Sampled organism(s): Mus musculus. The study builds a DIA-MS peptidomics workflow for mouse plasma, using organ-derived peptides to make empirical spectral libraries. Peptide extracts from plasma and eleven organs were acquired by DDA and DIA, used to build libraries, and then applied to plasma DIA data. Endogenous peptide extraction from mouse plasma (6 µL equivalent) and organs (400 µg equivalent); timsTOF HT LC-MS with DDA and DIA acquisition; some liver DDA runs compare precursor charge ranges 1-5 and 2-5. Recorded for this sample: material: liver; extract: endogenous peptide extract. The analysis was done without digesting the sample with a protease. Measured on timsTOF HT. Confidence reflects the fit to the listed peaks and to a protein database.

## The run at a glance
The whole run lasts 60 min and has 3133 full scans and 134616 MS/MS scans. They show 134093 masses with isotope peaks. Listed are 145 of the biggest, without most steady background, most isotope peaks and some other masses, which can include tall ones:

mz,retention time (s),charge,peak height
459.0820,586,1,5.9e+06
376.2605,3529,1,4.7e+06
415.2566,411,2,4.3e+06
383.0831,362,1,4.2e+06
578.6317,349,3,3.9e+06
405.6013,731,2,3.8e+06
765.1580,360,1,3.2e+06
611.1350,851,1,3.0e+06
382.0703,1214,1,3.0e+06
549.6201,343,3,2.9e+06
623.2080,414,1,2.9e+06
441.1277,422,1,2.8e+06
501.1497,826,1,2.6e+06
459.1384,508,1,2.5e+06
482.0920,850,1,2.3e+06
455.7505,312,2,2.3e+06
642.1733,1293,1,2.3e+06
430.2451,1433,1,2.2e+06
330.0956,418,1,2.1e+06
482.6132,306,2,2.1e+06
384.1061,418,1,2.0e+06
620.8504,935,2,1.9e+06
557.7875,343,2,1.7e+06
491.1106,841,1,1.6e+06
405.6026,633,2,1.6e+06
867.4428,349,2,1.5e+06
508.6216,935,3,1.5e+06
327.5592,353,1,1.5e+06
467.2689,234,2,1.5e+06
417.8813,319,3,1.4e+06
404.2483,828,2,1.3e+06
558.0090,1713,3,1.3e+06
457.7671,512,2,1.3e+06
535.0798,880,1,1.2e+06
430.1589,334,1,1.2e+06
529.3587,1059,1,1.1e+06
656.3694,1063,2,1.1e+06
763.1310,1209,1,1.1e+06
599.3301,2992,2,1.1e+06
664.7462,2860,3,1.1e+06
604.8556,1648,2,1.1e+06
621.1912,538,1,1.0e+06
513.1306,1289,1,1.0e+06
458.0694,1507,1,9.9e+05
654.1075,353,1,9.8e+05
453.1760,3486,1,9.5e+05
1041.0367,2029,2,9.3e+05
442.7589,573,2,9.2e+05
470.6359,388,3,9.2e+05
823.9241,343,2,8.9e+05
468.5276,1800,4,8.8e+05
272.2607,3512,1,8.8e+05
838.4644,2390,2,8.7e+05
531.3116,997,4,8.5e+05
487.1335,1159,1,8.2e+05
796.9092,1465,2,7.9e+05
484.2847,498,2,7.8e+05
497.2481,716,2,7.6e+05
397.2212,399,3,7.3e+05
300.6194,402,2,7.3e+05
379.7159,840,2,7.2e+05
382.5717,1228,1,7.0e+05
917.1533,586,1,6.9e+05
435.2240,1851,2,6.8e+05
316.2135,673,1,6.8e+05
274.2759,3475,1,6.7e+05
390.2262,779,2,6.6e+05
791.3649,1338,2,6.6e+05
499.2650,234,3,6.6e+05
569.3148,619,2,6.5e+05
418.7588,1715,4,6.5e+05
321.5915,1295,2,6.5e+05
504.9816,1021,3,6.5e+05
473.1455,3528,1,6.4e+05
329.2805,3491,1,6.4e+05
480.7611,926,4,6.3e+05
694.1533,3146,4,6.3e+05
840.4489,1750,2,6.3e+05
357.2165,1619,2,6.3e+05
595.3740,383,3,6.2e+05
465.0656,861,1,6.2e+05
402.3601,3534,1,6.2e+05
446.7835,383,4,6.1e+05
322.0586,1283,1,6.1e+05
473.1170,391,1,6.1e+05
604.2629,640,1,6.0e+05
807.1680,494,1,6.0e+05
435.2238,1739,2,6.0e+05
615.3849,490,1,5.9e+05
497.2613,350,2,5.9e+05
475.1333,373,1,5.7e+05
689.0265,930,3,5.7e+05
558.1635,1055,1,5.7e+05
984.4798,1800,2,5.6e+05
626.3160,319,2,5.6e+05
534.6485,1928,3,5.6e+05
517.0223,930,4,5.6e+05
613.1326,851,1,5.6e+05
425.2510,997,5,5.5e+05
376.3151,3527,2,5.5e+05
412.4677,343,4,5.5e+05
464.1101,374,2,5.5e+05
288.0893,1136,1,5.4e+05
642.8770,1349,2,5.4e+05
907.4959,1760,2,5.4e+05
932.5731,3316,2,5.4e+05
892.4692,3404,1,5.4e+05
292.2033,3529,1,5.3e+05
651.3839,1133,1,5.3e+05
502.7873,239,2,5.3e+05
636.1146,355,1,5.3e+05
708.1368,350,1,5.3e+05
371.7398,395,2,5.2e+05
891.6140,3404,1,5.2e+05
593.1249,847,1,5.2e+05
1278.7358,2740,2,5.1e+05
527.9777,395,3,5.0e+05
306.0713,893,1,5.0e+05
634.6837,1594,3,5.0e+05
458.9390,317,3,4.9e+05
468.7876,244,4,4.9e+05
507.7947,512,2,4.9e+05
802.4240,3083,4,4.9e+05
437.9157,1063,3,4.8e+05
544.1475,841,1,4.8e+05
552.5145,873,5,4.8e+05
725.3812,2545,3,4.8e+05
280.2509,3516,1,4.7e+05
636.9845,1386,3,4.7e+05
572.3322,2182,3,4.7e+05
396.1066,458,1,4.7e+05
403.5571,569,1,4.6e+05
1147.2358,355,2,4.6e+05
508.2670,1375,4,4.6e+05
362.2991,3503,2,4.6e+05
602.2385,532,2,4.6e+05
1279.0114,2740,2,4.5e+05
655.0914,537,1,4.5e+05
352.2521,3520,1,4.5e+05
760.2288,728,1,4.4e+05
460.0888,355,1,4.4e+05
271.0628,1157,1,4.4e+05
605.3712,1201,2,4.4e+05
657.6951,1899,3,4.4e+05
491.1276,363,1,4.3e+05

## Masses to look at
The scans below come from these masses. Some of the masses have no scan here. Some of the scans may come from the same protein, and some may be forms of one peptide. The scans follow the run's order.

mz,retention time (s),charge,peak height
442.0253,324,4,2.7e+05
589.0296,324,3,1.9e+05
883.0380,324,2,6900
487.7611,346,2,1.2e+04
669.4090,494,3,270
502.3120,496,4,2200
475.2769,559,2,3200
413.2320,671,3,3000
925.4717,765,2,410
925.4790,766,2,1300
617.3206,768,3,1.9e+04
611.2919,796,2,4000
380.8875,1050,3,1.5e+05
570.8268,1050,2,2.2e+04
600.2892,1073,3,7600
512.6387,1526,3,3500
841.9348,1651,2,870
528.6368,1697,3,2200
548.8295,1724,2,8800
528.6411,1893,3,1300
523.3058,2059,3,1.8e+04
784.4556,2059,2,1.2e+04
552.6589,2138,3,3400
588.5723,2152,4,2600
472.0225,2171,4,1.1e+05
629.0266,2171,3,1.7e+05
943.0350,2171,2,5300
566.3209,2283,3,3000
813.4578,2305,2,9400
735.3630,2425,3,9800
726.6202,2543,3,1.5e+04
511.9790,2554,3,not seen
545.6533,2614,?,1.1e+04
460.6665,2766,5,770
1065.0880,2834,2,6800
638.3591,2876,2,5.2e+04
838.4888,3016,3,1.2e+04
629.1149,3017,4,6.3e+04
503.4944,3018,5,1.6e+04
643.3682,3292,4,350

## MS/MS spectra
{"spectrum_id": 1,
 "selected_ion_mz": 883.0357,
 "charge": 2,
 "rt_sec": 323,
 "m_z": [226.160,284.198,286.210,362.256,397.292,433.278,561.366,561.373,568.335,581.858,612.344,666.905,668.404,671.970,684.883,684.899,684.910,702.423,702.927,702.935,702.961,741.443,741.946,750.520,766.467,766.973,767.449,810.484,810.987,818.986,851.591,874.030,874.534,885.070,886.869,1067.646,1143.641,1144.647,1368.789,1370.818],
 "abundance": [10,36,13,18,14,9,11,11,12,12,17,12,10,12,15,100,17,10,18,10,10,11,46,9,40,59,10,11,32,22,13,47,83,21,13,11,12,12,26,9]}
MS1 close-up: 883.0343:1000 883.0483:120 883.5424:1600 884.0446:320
Peptide matches: {"AVLLPKKTESHKAKSK": "99%"}
Interpreted peaks:
684.90,y12++
874.53,precursor-NH3++
766.97,b14++ 13C
874.03,precursor-H2O++
766.47,b14++
284.20,b3
1368.79,y12
1144.65,y10 13C
666.91,b12++
1143.64,y10
561.37,y5
1067.65,b10
741.44,y13++
767.45,y7-H2O
702.42,b13++
433.28,y4
750.52,b7

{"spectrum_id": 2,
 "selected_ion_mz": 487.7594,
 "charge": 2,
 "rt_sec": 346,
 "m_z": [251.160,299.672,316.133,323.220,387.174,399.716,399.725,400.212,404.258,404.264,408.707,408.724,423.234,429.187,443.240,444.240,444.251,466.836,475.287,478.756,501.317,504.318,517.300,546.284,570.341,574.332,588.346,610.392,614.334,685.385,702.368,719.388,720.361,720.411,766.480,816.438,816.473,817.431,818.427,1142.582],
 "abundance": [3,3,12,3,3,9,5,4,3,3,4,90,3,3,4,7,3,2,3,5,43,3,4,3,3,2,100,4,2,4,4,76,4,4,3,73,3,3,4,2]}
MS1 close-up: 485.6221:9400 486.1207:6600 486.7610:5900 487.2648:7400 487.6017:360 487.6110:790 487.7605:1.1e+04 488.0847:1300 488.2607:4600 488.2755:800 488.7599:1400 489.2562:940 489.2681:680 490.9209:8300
Peptide matches: {"SAPMSPTKR": "99%"}
Interpreted peaks:
588.35,y5
408.72,y7++
719.39,y6
816.44,y7
501.32,y4
316.13,int(PMS)
399.72,y7-H2O++
444.24,y8++
478.76,precursor-H2O++
400.21,y7-NH3++
702.37,y6-NH3
387.17,b4
570.34,y5-H2O
251.16,y4++
404.26,y3

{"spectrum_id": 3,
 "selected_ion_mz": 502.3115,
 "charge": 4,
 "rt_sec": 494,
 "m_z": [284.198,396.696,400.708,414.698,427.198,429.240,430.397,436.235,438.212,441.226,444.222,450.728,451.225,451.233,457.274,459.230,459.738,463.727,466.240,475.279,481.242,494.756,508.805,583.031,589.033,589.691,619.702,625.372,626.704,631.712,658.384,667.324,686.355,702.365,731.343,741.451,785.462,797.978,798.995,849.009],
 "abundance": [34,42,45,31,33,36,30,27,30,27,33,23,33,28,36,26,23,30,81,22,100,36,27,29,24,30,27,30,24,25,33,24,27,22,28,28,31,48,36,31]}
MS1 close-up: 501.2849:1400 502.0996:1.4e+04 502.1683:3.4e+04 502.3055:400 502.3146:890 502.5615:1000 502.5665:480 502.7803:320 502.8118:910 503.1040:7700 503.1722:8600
Peptide matches: {"IQAVLLPKKTESHKAKSK": "90%"}
Interpreted peaks:
797.98,y14++
785.46,y7
741.45,y13++
631.71,y17+++
589.03,y16+++

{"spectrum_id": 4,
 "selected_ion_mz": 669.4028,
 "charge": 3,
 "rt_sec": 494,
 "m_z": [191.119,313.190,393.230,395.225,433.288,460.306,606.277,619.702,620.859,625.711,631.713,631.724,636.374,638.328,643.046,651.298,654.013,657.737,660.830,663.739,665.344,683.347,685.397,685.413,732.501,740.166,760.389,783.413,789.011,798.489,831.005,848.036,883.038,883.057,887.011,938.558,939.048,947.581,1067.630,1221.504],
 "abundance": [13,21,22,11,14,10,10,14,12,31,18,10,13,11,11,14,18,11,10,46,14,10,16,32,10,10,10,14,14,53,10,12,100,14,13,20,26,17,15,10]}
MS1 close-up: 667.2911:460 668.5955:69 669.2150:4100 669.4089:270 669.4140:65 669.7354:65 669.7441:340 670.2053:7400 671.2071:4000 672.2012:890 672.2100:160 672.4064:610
Peptide matches: {"IQAVLLPKKTESHKAKSK": "60%"}
Interpreted peaks:
883.04,y16++
663.74,precursor-NH3+++
393.23,y7++
313.19,b3
938.56,y17-NH3++
631.71,y17+++
636.37,y11++
395.23,b4-NH3

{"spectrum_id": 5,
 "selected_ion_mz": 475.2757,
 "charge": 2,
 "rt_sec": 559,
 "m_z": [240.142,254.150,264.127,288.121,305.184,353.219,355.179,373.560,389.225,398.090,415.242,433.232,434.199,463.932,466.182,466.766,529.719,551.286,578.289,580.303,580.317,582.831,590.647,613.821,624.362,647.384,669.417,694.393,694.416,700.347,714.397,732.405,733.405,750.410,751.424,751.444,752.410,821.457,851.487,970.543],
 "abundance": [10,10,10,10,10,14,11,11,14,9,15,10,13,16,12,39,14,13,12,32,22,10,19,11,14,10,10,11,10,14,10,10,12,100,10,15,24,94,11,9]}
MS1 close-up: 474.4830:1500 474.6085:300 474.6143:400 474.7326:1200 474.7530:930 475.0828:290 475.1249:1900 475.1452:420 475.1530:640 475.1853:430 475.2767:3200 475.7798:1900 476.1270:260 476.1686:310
Peptide matches: {"KAGIFQSAK": "99%"}
Interpreted peaks:
750.41,y7
821.46,y8
466.77,precursor-NH3++
580.30,y5
353.22,b4-NH3
434.20,int(FQSA)
714.40,b7-H2O
305.18,y3
433.23,y4
732.41,b7

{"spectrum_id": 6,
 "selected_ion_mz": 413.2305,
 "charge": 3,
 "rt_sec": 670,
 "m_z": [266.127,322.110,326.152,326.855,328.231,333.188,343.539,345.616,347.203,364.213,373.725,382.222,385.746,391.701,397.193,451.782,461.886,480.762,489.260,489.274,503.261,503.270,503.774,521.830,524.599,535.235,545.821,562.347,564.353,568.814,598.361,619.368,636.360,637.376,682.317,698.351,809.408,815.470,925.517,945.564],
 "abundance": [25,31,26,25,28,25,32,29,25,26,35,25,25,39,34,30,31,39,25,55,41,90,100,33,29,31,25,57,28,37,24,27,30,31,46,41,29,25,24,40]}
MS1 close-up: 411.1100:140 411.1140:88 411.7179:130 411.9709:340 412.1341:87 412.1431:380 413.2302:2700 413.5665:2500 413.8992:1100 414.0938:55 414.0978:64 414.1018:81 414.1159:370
Peptide matches: {"[Acetyl]-MNKHQKPVLT": "60%"}
Interpreted peaks:
503.77,b8++ 13C
503.27,b8++
535.24,b4-H2O
809.41,b6

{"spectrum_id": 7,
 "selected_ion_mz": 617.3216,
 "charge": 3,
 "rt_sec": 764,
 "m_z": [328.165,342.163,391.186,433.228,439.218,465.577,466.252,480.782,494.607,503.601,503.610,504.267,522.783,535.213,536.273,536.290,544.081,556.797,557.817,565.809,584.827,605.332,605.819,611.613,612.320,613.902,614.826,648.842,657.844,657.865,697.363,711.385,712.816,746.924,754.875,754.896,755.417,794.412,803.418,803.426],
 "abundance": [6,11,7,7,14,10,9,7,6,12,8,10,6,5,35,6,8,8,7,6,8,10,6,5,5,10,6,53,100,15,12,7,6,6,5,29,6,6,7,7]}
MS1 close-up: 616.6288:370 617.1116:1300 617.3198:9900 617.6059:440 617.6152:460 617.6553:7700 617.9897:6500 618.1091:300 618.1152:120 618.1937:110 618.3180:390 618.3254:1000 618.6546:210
Peptide matches: {"AYRTPKSPAASPSPPPPE": "90%"}
Interpreted peaks:
657.84,b13++
648.84,b13-H2O++
536.27,y5
754.90,b15++
439.22,y4
697.36,b14-H2O++
342.16,y3
605.33,b12-H2O++
556.80,b11-H2O++
803.43,b16++
605.82,b12-NH3++
565.81,b11++
794.41,b16-H2O++

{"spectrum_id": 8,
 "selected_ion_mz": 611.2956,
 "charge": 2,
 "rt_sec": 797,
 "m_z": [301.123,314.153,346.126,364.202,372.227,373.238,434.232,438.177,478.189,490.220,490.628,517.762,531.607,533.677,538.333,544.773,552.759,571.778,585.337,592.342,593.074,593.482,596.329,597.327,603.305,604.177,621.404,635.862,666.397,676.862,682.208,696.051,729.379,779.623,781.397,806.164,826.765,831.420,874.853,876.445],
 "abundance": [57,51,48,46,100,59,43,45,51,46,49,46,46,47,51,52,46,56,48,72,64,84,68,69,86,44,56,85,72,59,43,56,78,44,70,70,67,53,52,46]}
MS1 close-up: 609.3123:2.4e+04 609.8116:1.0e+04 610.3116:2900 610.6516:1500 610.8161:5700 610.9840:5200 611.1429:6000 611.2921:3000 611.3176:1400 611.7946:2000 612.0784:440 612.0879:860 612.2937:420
Peptide matches: {"DETFGSNVPKQ": "90%"}
Interpreted peaks:
372.23,y3
729.38,y7
544.77,y10-H2O++
346.13,b3
585.34,y5
876.45,y8

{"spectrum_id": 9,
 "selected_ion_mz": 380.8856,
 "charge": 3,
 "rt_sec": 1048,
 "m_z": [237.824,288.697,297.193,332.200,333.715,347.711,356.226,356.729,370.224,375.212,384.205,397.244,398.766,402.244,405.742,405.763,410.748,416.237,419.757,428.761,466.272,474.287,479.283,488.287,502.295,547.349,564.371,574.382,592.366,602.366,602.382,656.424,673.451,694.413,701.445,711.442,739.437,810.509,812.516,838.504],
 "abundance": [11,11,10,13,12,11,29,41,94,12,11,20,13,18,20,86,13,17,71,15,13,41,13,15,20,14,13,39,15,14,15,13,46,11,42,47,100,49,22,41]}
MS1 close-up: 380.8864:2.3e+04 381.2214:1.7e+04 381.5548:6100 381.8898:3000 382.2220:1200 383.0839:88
Peptide matches: {"HKRGLFVHF": "99%"}
Interpreted peaks:
739.44,b6
370.22,b6++
419.76,b7++
810.51,a7
711.44,a6
838.50,b7
502.30,y8++
488.29,b8++
592.37,b5
564.37,a5
410.75,b7-H2O++
479.28,b4
375.21,precursor-NH3+++
384.21,y3-H2O

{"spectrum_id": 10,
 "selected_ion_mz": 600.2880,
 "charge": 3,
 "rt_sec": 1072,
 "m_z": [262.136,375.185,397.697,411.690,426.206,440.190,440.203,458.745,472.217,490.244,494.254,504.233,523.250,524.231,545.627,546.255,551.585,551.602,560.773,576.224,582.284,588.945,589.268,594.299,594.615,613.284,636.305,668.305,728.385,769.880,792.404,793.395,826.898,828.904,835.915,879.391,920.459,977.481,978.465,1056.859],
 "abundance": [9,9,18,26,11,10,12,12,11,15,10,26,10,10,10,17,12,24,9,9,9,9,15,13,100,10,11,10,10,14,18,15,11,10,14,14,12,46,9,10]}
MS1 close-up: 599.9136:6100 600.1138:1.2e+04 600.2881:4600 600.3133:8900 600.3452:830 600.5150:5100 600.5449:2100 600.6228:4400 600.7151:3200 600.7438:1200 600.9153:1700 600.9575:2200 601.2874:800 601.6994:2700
Peptide matches: {"GGGGRHNWGQGFRLGDQ": "90%"}
Interpreted peaks:
594.62,precursor-NH3+++
977.48,y9
504.23,b10++
411.69,b8++
792.40,y7
879.39,b9
440.20,b9++
920.46,y8
826.90,b16++
636.31,b7
524.23,b11-NH3++
582.28,y10++

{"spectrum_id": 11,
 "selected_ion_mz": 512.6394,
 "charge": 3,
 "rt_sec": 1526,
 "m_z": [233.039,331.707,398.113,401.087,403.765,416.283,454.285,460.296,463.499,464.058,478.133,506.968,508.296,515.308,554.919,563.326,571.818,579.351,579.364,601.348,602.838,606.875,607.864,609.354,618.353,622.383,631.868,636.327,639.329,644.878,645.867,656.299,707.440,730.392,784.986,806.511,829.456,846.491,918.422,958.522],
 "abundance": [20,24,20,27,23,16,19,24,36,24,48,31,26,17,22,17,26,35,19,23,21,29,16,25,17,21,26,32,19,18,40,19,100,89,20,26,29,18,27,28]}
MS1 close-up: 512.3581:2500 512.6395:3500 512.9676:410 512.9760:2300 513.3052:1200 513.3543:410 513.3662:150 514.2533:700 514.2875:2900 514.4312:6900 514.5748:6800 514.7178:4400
Peptide matches: {"FPRSIEVKYIGVK": "99%"}
Interpreted peaks:
707.44,y6
730.39,b6
645.87,b11++
579.35,y5
506.97,precursor-NH3+++
829.46,b7
806.51,y7
403.77,y7++
601.35,b5
416.28,y4

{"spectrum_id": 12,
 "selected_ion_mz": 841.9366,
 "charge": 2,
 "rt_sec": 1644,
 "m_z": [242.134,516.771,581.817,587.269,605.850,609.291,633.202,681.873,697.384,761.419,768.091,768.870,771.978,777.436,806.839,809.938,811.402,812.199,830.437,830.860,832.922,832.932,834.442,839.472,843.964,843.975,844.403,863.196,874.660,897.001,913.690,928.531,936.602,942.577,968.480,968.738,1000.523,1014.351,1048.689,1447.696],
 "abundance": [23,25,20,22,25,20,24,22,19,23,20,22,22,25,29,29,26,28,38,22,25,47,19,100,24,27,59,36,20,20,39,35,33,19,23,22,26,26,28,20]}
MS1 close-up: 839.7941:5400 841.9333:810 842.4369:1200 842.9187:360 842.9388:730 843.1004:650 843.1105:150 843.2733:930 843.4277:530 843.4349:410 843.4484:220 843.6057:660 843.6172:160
Peptide matches: {"EKWM[Oxidation]GPVPPTANARL": "60%"}
Interpreted peaks:
839.47,y8
844.40,b7
832.93,precursor-H2O++
809.94,precursor-CH4SO++

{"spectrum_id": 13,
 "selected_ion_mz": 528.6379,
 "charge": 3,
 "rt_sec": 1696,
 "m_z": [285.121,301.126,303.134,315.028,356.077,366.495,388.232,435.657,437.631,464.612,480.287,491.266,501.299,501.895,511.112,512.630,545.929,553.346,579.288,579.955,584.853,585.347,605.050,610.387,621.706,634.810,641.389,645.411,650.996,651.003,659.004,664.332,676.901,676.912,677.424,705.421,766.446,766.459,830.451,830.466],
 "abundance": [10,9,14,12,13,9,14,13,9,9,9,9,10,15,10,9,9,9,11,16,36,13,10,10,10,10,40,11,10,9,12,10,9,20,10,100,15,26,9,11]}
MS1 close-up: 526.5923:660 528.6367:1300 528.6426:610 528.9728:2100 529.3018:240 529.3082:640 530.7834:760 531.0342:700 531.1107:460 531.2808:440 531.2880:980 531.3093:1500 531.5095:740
Peptide matches: {"SSGALLPKPQM[Oxidation]RGLL": "90%"}
Interpreted peaks:
705.42,y13++
641.39,y11++
584.85,y10++
766.46,y7-CH4SO
676.91,y12++
303.13,b4
285.12,b4-H2O
830.45,y7

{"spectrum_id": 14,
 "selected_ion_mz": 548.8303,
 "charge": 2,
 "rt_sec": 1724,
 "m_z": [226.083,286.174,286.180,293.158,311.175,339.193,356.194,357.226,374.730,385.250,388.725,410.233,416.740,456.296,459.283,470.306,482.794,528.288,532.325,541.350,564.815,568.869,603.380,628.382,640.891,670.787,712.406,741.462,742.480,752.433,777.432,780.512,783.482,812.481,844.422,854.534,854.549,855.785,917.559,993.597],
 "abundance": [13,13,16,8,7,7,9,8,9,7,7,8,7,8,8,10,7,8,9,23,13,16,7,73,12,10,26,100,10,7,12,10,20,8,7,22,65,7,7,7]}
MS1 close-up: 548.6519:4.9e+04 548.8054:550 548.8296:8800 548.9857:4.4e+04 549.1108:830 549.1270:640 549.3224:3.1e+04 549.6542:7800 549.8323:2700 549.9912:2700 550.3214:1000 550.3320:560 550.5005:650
Peptide matches: {"NQLISRVPLG": "99%"}
Interpreted peaks:
741.46,y7
628.38,y6
854.55,y8
712.41,b6
541.35,y5
226.08,b2-NH3
286.17,y3
356.19,b3
456.30,int(ISRV)
357.23,int(ISR)
482.79,y9-H2O++
385.25,y4

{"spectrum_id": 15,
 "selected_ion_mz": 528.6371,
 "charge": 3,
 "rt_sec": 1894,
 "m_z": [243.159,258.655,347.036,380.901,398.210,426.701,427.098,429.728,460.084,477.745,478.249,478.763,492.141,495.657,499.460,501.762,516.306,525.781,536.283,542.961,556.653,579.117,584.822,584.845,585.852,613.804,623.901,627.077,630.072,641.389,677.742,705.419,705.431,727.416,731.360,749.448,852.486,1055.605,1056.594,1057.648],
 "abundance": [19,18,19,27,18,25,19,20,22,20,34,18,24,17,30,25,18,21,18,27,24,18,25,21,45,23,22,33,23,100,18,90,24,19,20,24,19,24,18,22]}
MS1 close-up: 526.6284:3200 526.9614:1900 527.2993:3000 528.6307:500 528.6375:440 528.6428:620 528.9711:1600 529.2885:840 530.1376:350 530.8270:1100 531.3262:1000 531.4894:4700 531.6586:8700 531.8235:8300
The same precursor as scan 13, but 3 min later. Recurring here: that scan's y10++, y11++ and y13++.
Peptide matches: {"SSGALLPKPQM[Oxidation]RGLL": "90%"}
Interpreted peaks:
641.39,y11++
705.42,y13++
1055.61,y9
584.85,y10++
398.21,b5-H2O

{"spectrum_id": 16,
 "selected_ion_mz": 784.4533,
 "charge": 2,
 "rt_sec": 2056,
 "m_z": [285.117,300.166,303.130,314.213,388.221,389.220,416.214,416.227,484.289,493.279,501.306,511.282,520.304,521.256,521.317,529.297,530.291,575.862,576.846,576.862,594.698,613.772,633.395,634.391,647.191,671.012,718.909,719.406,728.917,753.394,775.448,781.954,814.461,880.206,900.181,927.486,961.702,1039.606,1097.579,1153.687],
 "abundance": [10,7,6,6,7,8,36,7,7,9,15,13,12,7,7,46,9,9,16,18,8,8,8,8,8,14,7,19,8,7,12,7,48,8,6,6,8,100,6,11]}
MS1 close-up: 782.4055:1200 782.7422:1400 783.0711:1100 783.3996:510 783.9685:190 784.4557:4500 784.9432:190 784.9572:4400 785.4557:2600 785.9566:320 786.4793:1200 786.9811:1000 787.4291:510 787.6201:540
Relative to scan 15, this peptide measures about 16.00 Da lighter. Moved by the same mass, divided by the ion's charge: scan 15's y9 to 1039.61, y10++ to 576.85, y11++ to 633.40.
Peptide matches: {"SSGALLPKPQMRGLL": "90%"}
Interpreted peaks:
1039.61,y9
814.46,y7
529.30,b6
416.21,b5
576.85,y10++
501.31,a6
511.28,b6-H2O
775.45,precursor-H2O++
520.30,y9++
285.12,b4-H2O
633.40,y11++
388.22,a5
718.91,b14++
303.13,b4

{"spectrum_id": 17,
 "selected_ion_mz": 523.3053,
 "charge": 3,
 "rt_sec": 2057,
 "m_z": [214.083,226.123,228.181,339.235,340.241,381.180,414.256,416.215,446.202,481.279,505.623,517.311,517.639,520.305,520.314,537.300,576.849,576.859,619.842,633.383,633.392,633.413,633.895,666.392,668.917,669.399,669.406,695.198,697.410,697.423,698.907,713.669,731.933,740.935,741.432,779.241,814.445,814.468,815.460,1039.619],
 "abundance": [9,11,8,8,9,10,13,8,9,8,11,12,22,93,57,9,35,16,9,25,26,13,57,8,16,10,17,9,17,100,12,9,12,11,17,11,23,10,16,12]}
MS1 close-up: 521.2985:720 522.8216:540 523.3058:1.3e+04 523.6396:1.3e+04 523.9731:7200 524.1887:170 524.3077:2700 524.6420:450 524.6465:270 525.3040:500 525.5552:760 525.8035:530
The same neutral mass as scan 16, in a different charge state and at about the same time. Recurring here: that scan's b5, y7, y9, y9++, y10++ and y11++.
Peptide matches: {"SSGALLPKPQMRGLL": "99%"}
Interpreted peaks:
697.42,y13++
520.31,y9++
576.85,y10++
633.39,y11++
517.64,precursor-NH3+++
741.43,y14++ 13C
668.92,y12++
517.31,precursor-H2O+++
731.93,y14-H2O++
1039.62,y9
740.94,y14++
814.47,y7
214.08,b3-H2O
416.22,b5
481.28,b10-H2O++

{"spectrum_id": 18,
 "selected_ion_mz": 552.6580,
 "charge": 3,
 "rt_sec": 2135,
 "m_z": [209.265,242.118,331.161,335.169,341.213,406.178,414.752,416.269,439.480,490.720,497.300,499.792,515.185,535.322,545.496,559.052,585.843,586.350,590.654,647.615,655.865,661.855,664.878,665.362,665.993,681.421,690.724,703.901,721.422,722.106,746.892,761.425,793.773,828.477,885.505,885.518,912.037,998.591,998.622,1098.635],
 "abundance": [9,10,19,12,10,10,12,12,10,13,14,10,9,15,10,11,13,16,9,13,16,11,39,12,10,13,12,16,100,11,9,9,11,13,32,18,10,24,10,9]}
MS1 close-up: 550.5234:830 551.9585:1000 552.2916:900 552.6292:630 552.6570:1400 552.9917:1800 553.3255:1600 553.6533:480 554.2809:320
Peptide matches: {"TILSATALGFLAHKRG": "99%"}
Interpreted peaks:
721.42,y14++
664.88,y13++
885.51,y8
998.59,y9
331.16,int(SATA)
586.35,y11++ 13C
655.87,y13-H2O++
703.90,b14-H2O++
535.32,y10++
497.30,y4
828.48,b9
681.42,y6
585.84,y11++
414.75,y7++
499.79,y9++
341.21,y6++

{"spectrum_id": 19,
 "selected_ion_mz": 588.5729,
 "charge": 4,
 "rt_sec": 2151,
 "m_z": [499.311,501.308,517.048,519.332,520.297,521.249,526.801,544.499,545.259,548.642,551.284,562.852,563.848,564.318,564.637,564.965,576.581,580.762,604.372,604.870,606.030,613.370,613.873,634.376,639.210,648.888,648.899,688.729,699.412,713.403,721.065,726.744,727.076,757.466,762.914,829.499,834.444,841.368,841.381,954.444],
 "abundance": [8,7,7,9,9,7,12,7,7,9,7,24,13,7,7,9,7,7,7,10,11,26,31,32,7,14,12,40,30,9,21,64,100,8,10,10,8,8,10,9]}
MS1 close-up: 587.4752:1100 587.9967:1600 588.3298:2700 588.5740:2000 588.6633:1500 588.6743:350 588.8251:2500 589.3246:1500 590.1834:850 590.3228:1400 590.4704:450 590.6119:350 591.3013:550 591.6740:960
Peptide matches: {"[Acetyl]-MNYSRFLTATSLARKPSPIR": "99%"}
Interpreted peaks:
727.08,y19+++ 13C
726.74,y19+++
688.73,y18+++
634.38,y17+++
613.87,y11++ 13C
699.41,y13++
613.37,y11++
562.85,y10++
648.89,y12++
829.50,y15++
604.87,y11-NH3++
519.33,y9++
954.44,b7
841.37,b6
521.25,int(NYSR)
604.37,y11-H2O++

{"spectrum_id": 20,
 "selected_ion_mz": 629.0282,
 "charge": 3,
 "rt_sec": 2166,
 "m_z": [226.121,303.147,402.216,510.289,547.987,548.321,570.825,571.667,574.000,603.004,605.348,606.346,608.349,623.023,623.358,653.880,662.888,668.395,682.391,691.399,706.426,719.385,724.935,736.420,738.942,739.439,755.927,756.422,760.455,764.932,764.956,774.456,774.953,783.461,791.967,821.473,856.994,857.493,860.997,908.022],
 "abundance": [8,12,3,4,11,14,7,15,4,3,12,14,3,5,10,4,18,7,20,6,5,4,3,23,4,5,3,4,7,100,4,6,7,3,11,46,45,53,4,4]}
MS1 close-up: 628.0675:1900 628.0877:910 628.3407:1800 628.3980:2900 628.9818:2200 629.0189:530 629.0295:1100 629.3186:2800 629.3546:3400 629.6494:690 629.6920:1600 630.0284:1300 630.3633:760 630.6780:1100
Peptide matches: {"ATALGFLAHKRGLFVHF": "99%"}
Interpreted peaks:
764.93,y13++
857.49,y15++ 13C
821.47,y14++
856.99,y15++
736.42,y12++
662.89,y11++
571.67,y15+++
548.32,y14+++ 13C
606.35,y10++
605.35,y16+++
303.15,y2
547.99,y14+++
791.97,b15++
623.36,precursor-H2O+++ 13C
226.12,b3-H2O
570.83,y9++
623.02,precursor-H2O+++
756.42,y13-NH3++
719.39,y6
783.46,b15-NH3++
402.22,y3

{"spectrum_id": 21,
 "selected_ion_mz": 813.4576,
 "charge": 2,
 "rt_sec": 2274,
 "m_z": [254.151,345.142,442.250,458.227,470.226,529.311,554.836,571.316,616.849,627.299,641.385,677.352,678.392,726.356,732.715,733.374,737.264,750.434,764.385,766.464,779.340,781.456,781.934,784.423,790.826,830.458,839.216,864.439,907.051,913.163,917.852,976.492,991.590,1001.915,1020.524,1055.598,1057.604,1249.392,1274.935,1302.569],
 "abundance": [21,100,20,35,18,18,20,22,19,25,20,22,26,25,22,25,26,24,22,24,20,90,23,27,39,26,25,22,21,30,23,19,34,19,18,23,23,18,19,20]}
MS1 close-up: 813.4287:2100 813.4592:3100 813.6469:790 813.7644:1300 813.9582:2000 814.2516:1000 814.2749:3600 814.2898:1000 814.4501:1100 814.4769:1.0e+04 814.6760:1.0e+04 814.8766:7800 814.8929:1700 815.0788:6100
Relative to scan 13, the neutral mass is about 42.01 Da heavier. Shared peaks include that scan's y7 and y11++. Moved by the same mass: that scan's b4 to 345.14.
Peptide matches: {"[Acetyl]-SSGALLPKPQM[Oxidation]RGLL": "90%"}
Interpreted peaks:
345.14,b4
781.46,precursor-CH4SO++
458.23,b5
830.46,y7
766.46,y7-CH4SO
1055.60,y9
571.32,b6
641.39,y11++

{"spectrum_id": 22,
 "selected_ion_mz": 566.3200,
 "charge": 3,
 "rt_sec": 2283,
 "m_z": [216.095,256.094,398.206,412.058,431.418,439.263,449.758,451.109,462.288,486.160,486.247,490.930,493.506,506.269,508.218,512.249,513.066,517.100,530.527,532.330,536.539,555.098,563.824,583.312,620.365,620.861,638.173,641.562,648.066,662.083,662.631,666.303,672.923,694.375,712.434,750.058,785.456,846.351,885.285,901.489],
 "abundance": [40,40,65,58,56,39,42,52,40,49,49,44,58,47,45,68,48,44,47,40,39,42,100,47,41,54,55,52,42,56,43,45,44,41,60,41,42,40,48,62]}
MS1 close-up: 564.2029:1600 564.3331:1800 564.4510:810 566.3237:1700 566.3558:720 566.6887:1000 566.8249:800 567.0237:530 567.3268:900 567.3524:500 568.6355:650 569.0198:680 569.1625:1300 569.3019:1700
Peptide matches: {"[Acetyl]-SSGALLPKPQM[Oxidation]RGLLA": "90%"}
Interpreted peaks:
563.82,y10++
901.49,y8
712.43,y13++
620.86,y11++ 13C
620.37,y11++
256.09,b3-H2O

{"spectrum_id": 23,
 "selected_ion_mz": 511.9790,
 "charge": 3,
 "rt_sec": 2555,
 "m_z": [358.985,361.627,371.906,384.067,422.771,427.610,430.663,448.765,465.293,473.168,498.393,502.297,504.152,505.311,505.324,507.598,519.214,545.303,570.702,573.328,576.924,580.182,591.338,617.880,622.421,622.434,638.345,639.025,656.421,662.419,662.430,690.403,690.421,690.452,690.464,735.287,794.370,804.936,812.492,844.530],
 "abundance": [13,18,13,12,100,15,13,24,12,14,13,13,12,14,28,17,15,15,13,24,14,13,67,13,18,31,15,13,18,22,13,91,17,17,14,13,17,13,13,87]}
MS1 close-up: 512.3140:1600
Peptide matches: {"RHLPSVPGLLKLFG": "90%"}
Interpreted peaks:
422.77,y8++
690.40,b6
844.53,y8
591.34,b5
622.43,int(PGLLKL)
573.33,b5-H2O
656.42,b12++
690.45,y6

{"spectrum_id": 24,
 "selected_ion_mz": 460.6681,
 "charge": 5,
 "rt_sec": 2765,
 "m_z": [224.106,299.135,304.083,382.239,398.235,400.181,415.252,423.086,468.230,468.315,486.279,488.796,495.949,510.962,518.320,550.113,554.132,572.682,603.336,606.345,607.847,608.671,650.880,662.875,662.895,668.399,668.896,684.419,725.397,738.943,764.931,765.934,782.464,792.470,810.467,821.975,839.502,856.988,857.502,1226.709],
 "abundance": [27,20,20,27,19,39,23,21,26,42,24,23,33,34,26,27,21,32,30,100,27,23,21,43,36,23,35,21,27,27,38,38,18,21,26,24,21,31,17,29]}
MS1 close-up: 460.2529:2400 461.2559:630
Compared with scan 20, this peptide measures about 414.24 Da heavier. The peaks in common include that scan's y10++, y11++, y13++ and y15++.
Peptide matches: {"TILSATALGFLAHKRGLFVHF": "90%"}
Interpreted peaks:
606.35,y10++
764.93,y13++
662.90,y11++
856.99,y15++
810.47,b9-H2O
415.25,b4
782.46,b15-NH3++

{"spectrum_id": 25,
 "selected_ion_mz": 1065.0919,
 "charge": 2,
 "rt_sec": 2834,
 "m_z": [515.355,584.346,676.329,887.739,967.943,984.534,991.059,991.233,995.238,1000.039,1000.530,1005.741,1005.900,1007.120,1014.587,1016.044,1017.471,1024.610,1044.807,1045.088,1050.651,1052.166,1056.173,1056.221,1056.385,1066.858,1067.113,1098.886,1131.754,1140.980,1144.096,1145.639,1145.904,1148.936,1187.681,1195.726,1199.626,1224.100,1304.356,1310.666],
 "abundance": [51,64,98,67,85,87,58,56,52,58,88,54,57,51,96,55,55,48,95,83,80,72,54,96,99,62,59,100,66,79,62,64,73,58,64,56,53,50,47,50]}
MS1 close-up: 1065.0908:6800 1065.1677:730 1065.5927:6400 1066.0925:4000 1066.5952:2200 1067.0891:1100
Peptide matches: {"[Acetyl]-SNKSDVIVVGGGISGMAAAKLL": "35%", "SNK[Acetyl]SDVIVVGGGISGMAAAKLL": "10%"}
The fragments leave the site open.
Interpreted peaks under the best match:
984.53,b9
1145.64,y13
515.36,y5

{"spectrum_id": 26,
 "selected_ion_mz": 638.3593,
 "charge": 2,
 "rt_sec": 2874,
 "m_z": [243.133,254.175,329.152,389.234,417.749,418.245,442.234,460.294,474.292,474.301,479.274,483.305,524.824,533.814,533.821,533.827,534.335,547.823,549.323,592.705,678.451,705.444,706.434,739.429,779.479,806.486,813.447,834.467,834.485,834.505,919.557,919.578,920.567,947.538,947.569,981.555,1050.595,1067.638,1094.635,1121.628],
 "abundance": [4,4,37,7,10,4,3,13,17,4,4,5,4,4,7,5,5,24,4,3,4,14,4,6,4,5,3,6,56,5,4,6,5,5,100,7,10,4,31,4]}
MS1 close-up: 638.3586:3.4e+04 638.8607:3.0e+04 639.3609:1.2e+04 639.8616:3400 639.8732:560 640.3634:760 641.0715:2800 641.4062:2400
Peptide matches: {"GPAPRILELFY": "99%"}
Interpreted peaks:
947.57,b9
834.49,b8
329.15,y2
1094.64,b10
547.82,b10++
474.29,b9++
705.44,b7
417.75,b8++
1050.60,y8
919.58,a9
806.49,a8
243.13,int(LE)
479.27,b5
1121.63,y9
442.23,y3

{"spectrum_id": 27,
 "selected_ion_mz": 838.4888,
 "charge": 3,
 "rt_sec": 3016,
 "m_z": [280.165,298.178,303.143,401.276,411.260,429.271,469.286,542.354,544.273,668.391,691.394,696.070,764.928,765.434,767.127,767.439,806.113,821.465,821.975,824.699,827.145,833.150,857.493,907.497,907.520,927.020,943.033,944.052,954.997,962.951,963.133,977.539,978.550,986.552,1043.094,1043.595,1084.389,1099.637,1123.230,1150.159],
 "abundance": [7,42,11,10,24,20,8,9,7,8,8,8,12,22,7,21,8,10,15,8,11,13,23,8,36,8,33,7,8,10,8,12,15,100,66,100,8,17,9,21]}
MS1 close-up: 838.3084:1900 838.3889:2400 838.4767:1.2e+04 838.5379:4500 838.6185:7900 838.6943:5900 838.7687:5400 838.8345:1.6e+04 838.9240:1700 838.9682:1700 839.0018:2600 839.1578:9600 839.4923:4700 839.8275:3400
Relative to scan 20, the neutral mass is about 628.38 Da heavier. The peaks in common include that scan's y2, y13++ and y14++.
Peptide matches: {"LTTILSATALGFLAHKRGLFVHF": "90%"}
Interpreted peaks:
1043.60,y19++ 13C
986.55,y18++
1043.09,y19++
298.18,b3-H2O
907.52,y16++
943.03,y17++
411.26,b4-H2O
765.43,y13++ 13C
1150.16,y21++
429.27,b4
1099.64,y20++
821.98,y14++ 13C
764.93,y13++
977.54,y18-H2O++
303.14,y2
821.47,y14++
401.28,a4
542.35,b5

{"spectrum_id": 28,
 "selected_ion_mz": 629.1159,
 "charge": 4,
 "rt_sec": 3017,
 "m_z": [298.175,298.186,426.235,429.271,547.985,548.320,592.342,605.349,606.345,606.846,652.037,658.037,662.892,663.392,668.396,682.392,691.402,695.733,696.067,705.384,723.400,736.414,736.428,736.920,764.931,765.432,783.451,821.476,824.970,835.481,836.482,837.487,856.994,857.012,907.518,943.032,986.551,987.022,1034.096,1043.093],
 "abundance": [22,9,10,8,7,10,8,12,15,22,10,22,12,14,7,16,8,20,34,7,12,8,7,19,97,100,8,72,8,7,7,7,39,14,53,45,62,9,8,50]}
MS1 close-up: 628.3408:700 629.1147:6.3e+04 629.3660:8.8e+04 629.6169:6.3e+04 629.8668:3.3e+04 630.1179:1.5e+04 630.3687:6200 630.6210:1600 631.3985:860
Same neutral mass as scan 27, at another charge and at about the same time. Shared peaks include scan 27's b4, y13++, y14++, y16++, y17++, y18++ and y19++.
Peptide matches: {"LTTILSATALGFLAHKRGLFVHF": "99%"}
Interpreted peaks:
765.43,y13++ 13C
764.93,y13++
821.48,y14++
986.55,y18++
907.52,y16++
1043.09,y19++
943.03,y17++
856.99,y15++
696.07,y19+++ 13C
658.04,y18+++
298.18,b3-H2O
695.73,y19+++
606.35,y10++
663.39,y11++ 13C
605.35,y16+++
662.89,y11++
548.32,y14+++ 13C
736.41,y12++
783.45,b22+++
429.27,b4
1034.10,y19-H2O++
547.99,y14+++

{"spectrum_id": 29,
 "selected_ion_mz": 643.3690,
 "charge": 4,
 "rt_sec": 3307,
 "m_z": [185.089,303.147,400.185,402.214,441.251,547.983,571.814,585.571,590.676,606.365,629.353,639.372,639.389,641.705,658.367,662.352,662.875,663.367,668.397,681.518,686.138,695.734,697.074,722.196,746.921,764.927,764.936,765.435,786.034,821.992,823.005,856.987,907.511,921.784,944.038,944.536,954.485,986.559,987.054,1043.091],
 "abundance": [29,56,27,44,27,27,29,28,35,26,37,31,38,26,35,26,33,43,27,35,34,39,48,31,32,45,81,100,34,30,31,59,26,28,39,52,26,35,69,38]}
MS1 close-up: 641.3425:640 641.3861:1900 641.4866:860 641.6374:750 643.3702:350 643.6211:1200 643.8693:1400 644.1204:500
Against scan 27, the neutral mass is about 57.00 Da heavier. Shared peaks include scan 27's y2, y13++, y16++, y18++ and y19++.
Peptide matches: {"GLTTILSATALGFLAHKRGLFVHF": "90%"}
Interpreted peaks:
987.05,y18++ 13C
856.99,y15++
303.15,y2
764.93,y13++
402.21,y3
695.73,y19+++
1043.09,y19++
986.56,y18++
662.88,y11++
547.98,y14+++
668.40,b7-H2O
907.51,y16++

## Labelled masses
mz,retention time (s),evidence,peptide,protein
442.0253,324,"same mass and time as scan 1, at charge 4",AVLLPKKTESHKAKSK,H2ac20
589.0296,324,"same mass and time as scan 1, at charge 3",AVLLPKKTESHKAKSK,H2ac20
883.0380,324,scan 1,AVLLPKKTESHKAKSK,H2ac20
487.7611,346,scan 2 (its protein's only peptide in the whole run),SAPMSPTKR,Scnm1 (rests on one peptide)
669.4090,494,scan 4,IQAVLLPKKTESHKAKSK (uncertain),"H2ac20, if the peptide is right"
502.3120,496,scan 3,IQAVLLPKKTESHKAKSK,H2ac20
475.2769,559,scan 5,KAGIFQSAK,Cox6c
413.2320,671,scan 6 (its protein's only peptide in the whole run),[Acetyl]-MNKHQKPVLT (uncertain),"Bzw2, if the peptide is right (rests on one peptide)"
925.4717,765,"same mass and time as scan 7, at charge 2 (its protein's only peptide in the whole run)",AYRTPKSPAASPSPPPPE,Lcat (rests on one peptide)
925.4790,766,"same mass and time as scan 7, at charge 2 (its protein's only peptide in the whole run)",AYRTPKSPAASPSPPPPE,Lcat (rests on one peptide)
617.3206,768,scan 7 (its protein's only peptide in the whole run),AYRTPKSPAASPSPPPPE,Lcat (rests on one peptide)
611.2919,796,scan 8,DETFGSNVPKQ,Gfm1
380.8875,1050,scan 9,HKRGLFVHF,Maob
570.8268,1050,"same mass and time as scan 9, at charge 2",HKRGLFVHF,Maob
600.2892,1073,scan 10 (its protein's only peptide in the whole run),GGGGRHNWGQGFRLGDQ,Derl1 (rests on one peptide)
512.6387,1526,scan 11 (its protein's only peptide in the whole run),FPRSIEVKYIGVK,Tmem106b (rests on one peptide)
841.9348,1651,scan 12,EKWM[Oxidation]GPVPPTANARL (uncertain),"Gstk1, if the peptide is right"
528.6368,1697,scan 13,SSGALLPKPQM[Oxidation]RGLL,Cox6c
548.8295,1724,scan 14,NQLISRVPLG,Maob
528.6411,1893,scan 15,SSGALLPKPQM[Oxidation]RGLL,Cox6c
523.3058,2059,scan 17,SSGALLPKPQMRGLL,Cox6c
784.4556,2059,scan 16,SSGALLPKPQMRGLL,Cox6c
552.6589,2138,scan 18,TILSATALGFLAHKRG,Maob
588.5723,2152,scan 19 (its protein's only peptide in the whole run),[Acetyl]-MNYSRFLTATSLARKPSPIR,Aadat (rests on one peptide)
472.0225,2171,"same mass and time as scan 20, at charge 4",ATALGFLAHKRGLFVHF,Maob
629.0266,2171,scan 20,ATALGFLAHKRGLFVHF,Maob
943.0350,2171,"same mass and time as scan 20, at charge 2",ATALGFLAHKRGLFVHF,Maob
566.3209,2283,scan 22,[Acetyl]-SSGALLPKPQM[Oxidation]RGLLA,Cox6c
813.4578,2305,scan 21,[Acetyl]-SSGALLPKPQM[Oxidation]RGLL,Cox6c
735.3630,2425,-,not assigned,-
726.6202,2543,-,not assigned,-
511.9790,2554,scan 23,RHLPSVPGLLKLFG,Maob
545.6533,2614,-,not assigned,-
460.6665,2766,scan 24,TILSATALGFLAHKRGLFVHF,Maob
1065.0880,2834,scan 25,[Acetyl]-SNKSDVIVVGGGISGMAAAKLL (only a guess),"Maob, if the peptide is right"
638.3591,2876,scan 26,GPAPRILELFY,Gstk1
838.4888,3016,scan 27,LTTILSATALGFLAHKRGLFVHF,Maob
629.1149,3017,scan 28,LTTILSATALGFLAHKRGLFVHF,Maob
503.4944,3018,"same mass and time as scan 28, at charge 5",LTTILSATALGFLAHKRGLFVHF,Maob
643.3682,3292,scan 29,GLTTILSATALGFLAHKRGLFVHF,Maob

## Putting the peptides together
- Scans 1 and 3: 2 peptides of Histone H2A type 2-C (H2ac20, Q64523). These scans cover residues 112-129 of its 129 residues. Scan 4 may belong here too.
- Scans 5, 13, 15, 16, 17, 21 and 22: 3 peptides of Cytochrome c oxidase subunit 6C (Cox6c, Q9CPQ1). These scans cover residues 2-17 and 68-76 of its 76 residues.
- Scans 9, 14, 18, 20, 23, 24, 27, 28 and 29: 8 peptides of Amine oxidase [flavin-containing] B (Maob, Q8BW75). These scans cover residues 283-292 and 484-520 of its 520 residues. Scan 25 may belong here too.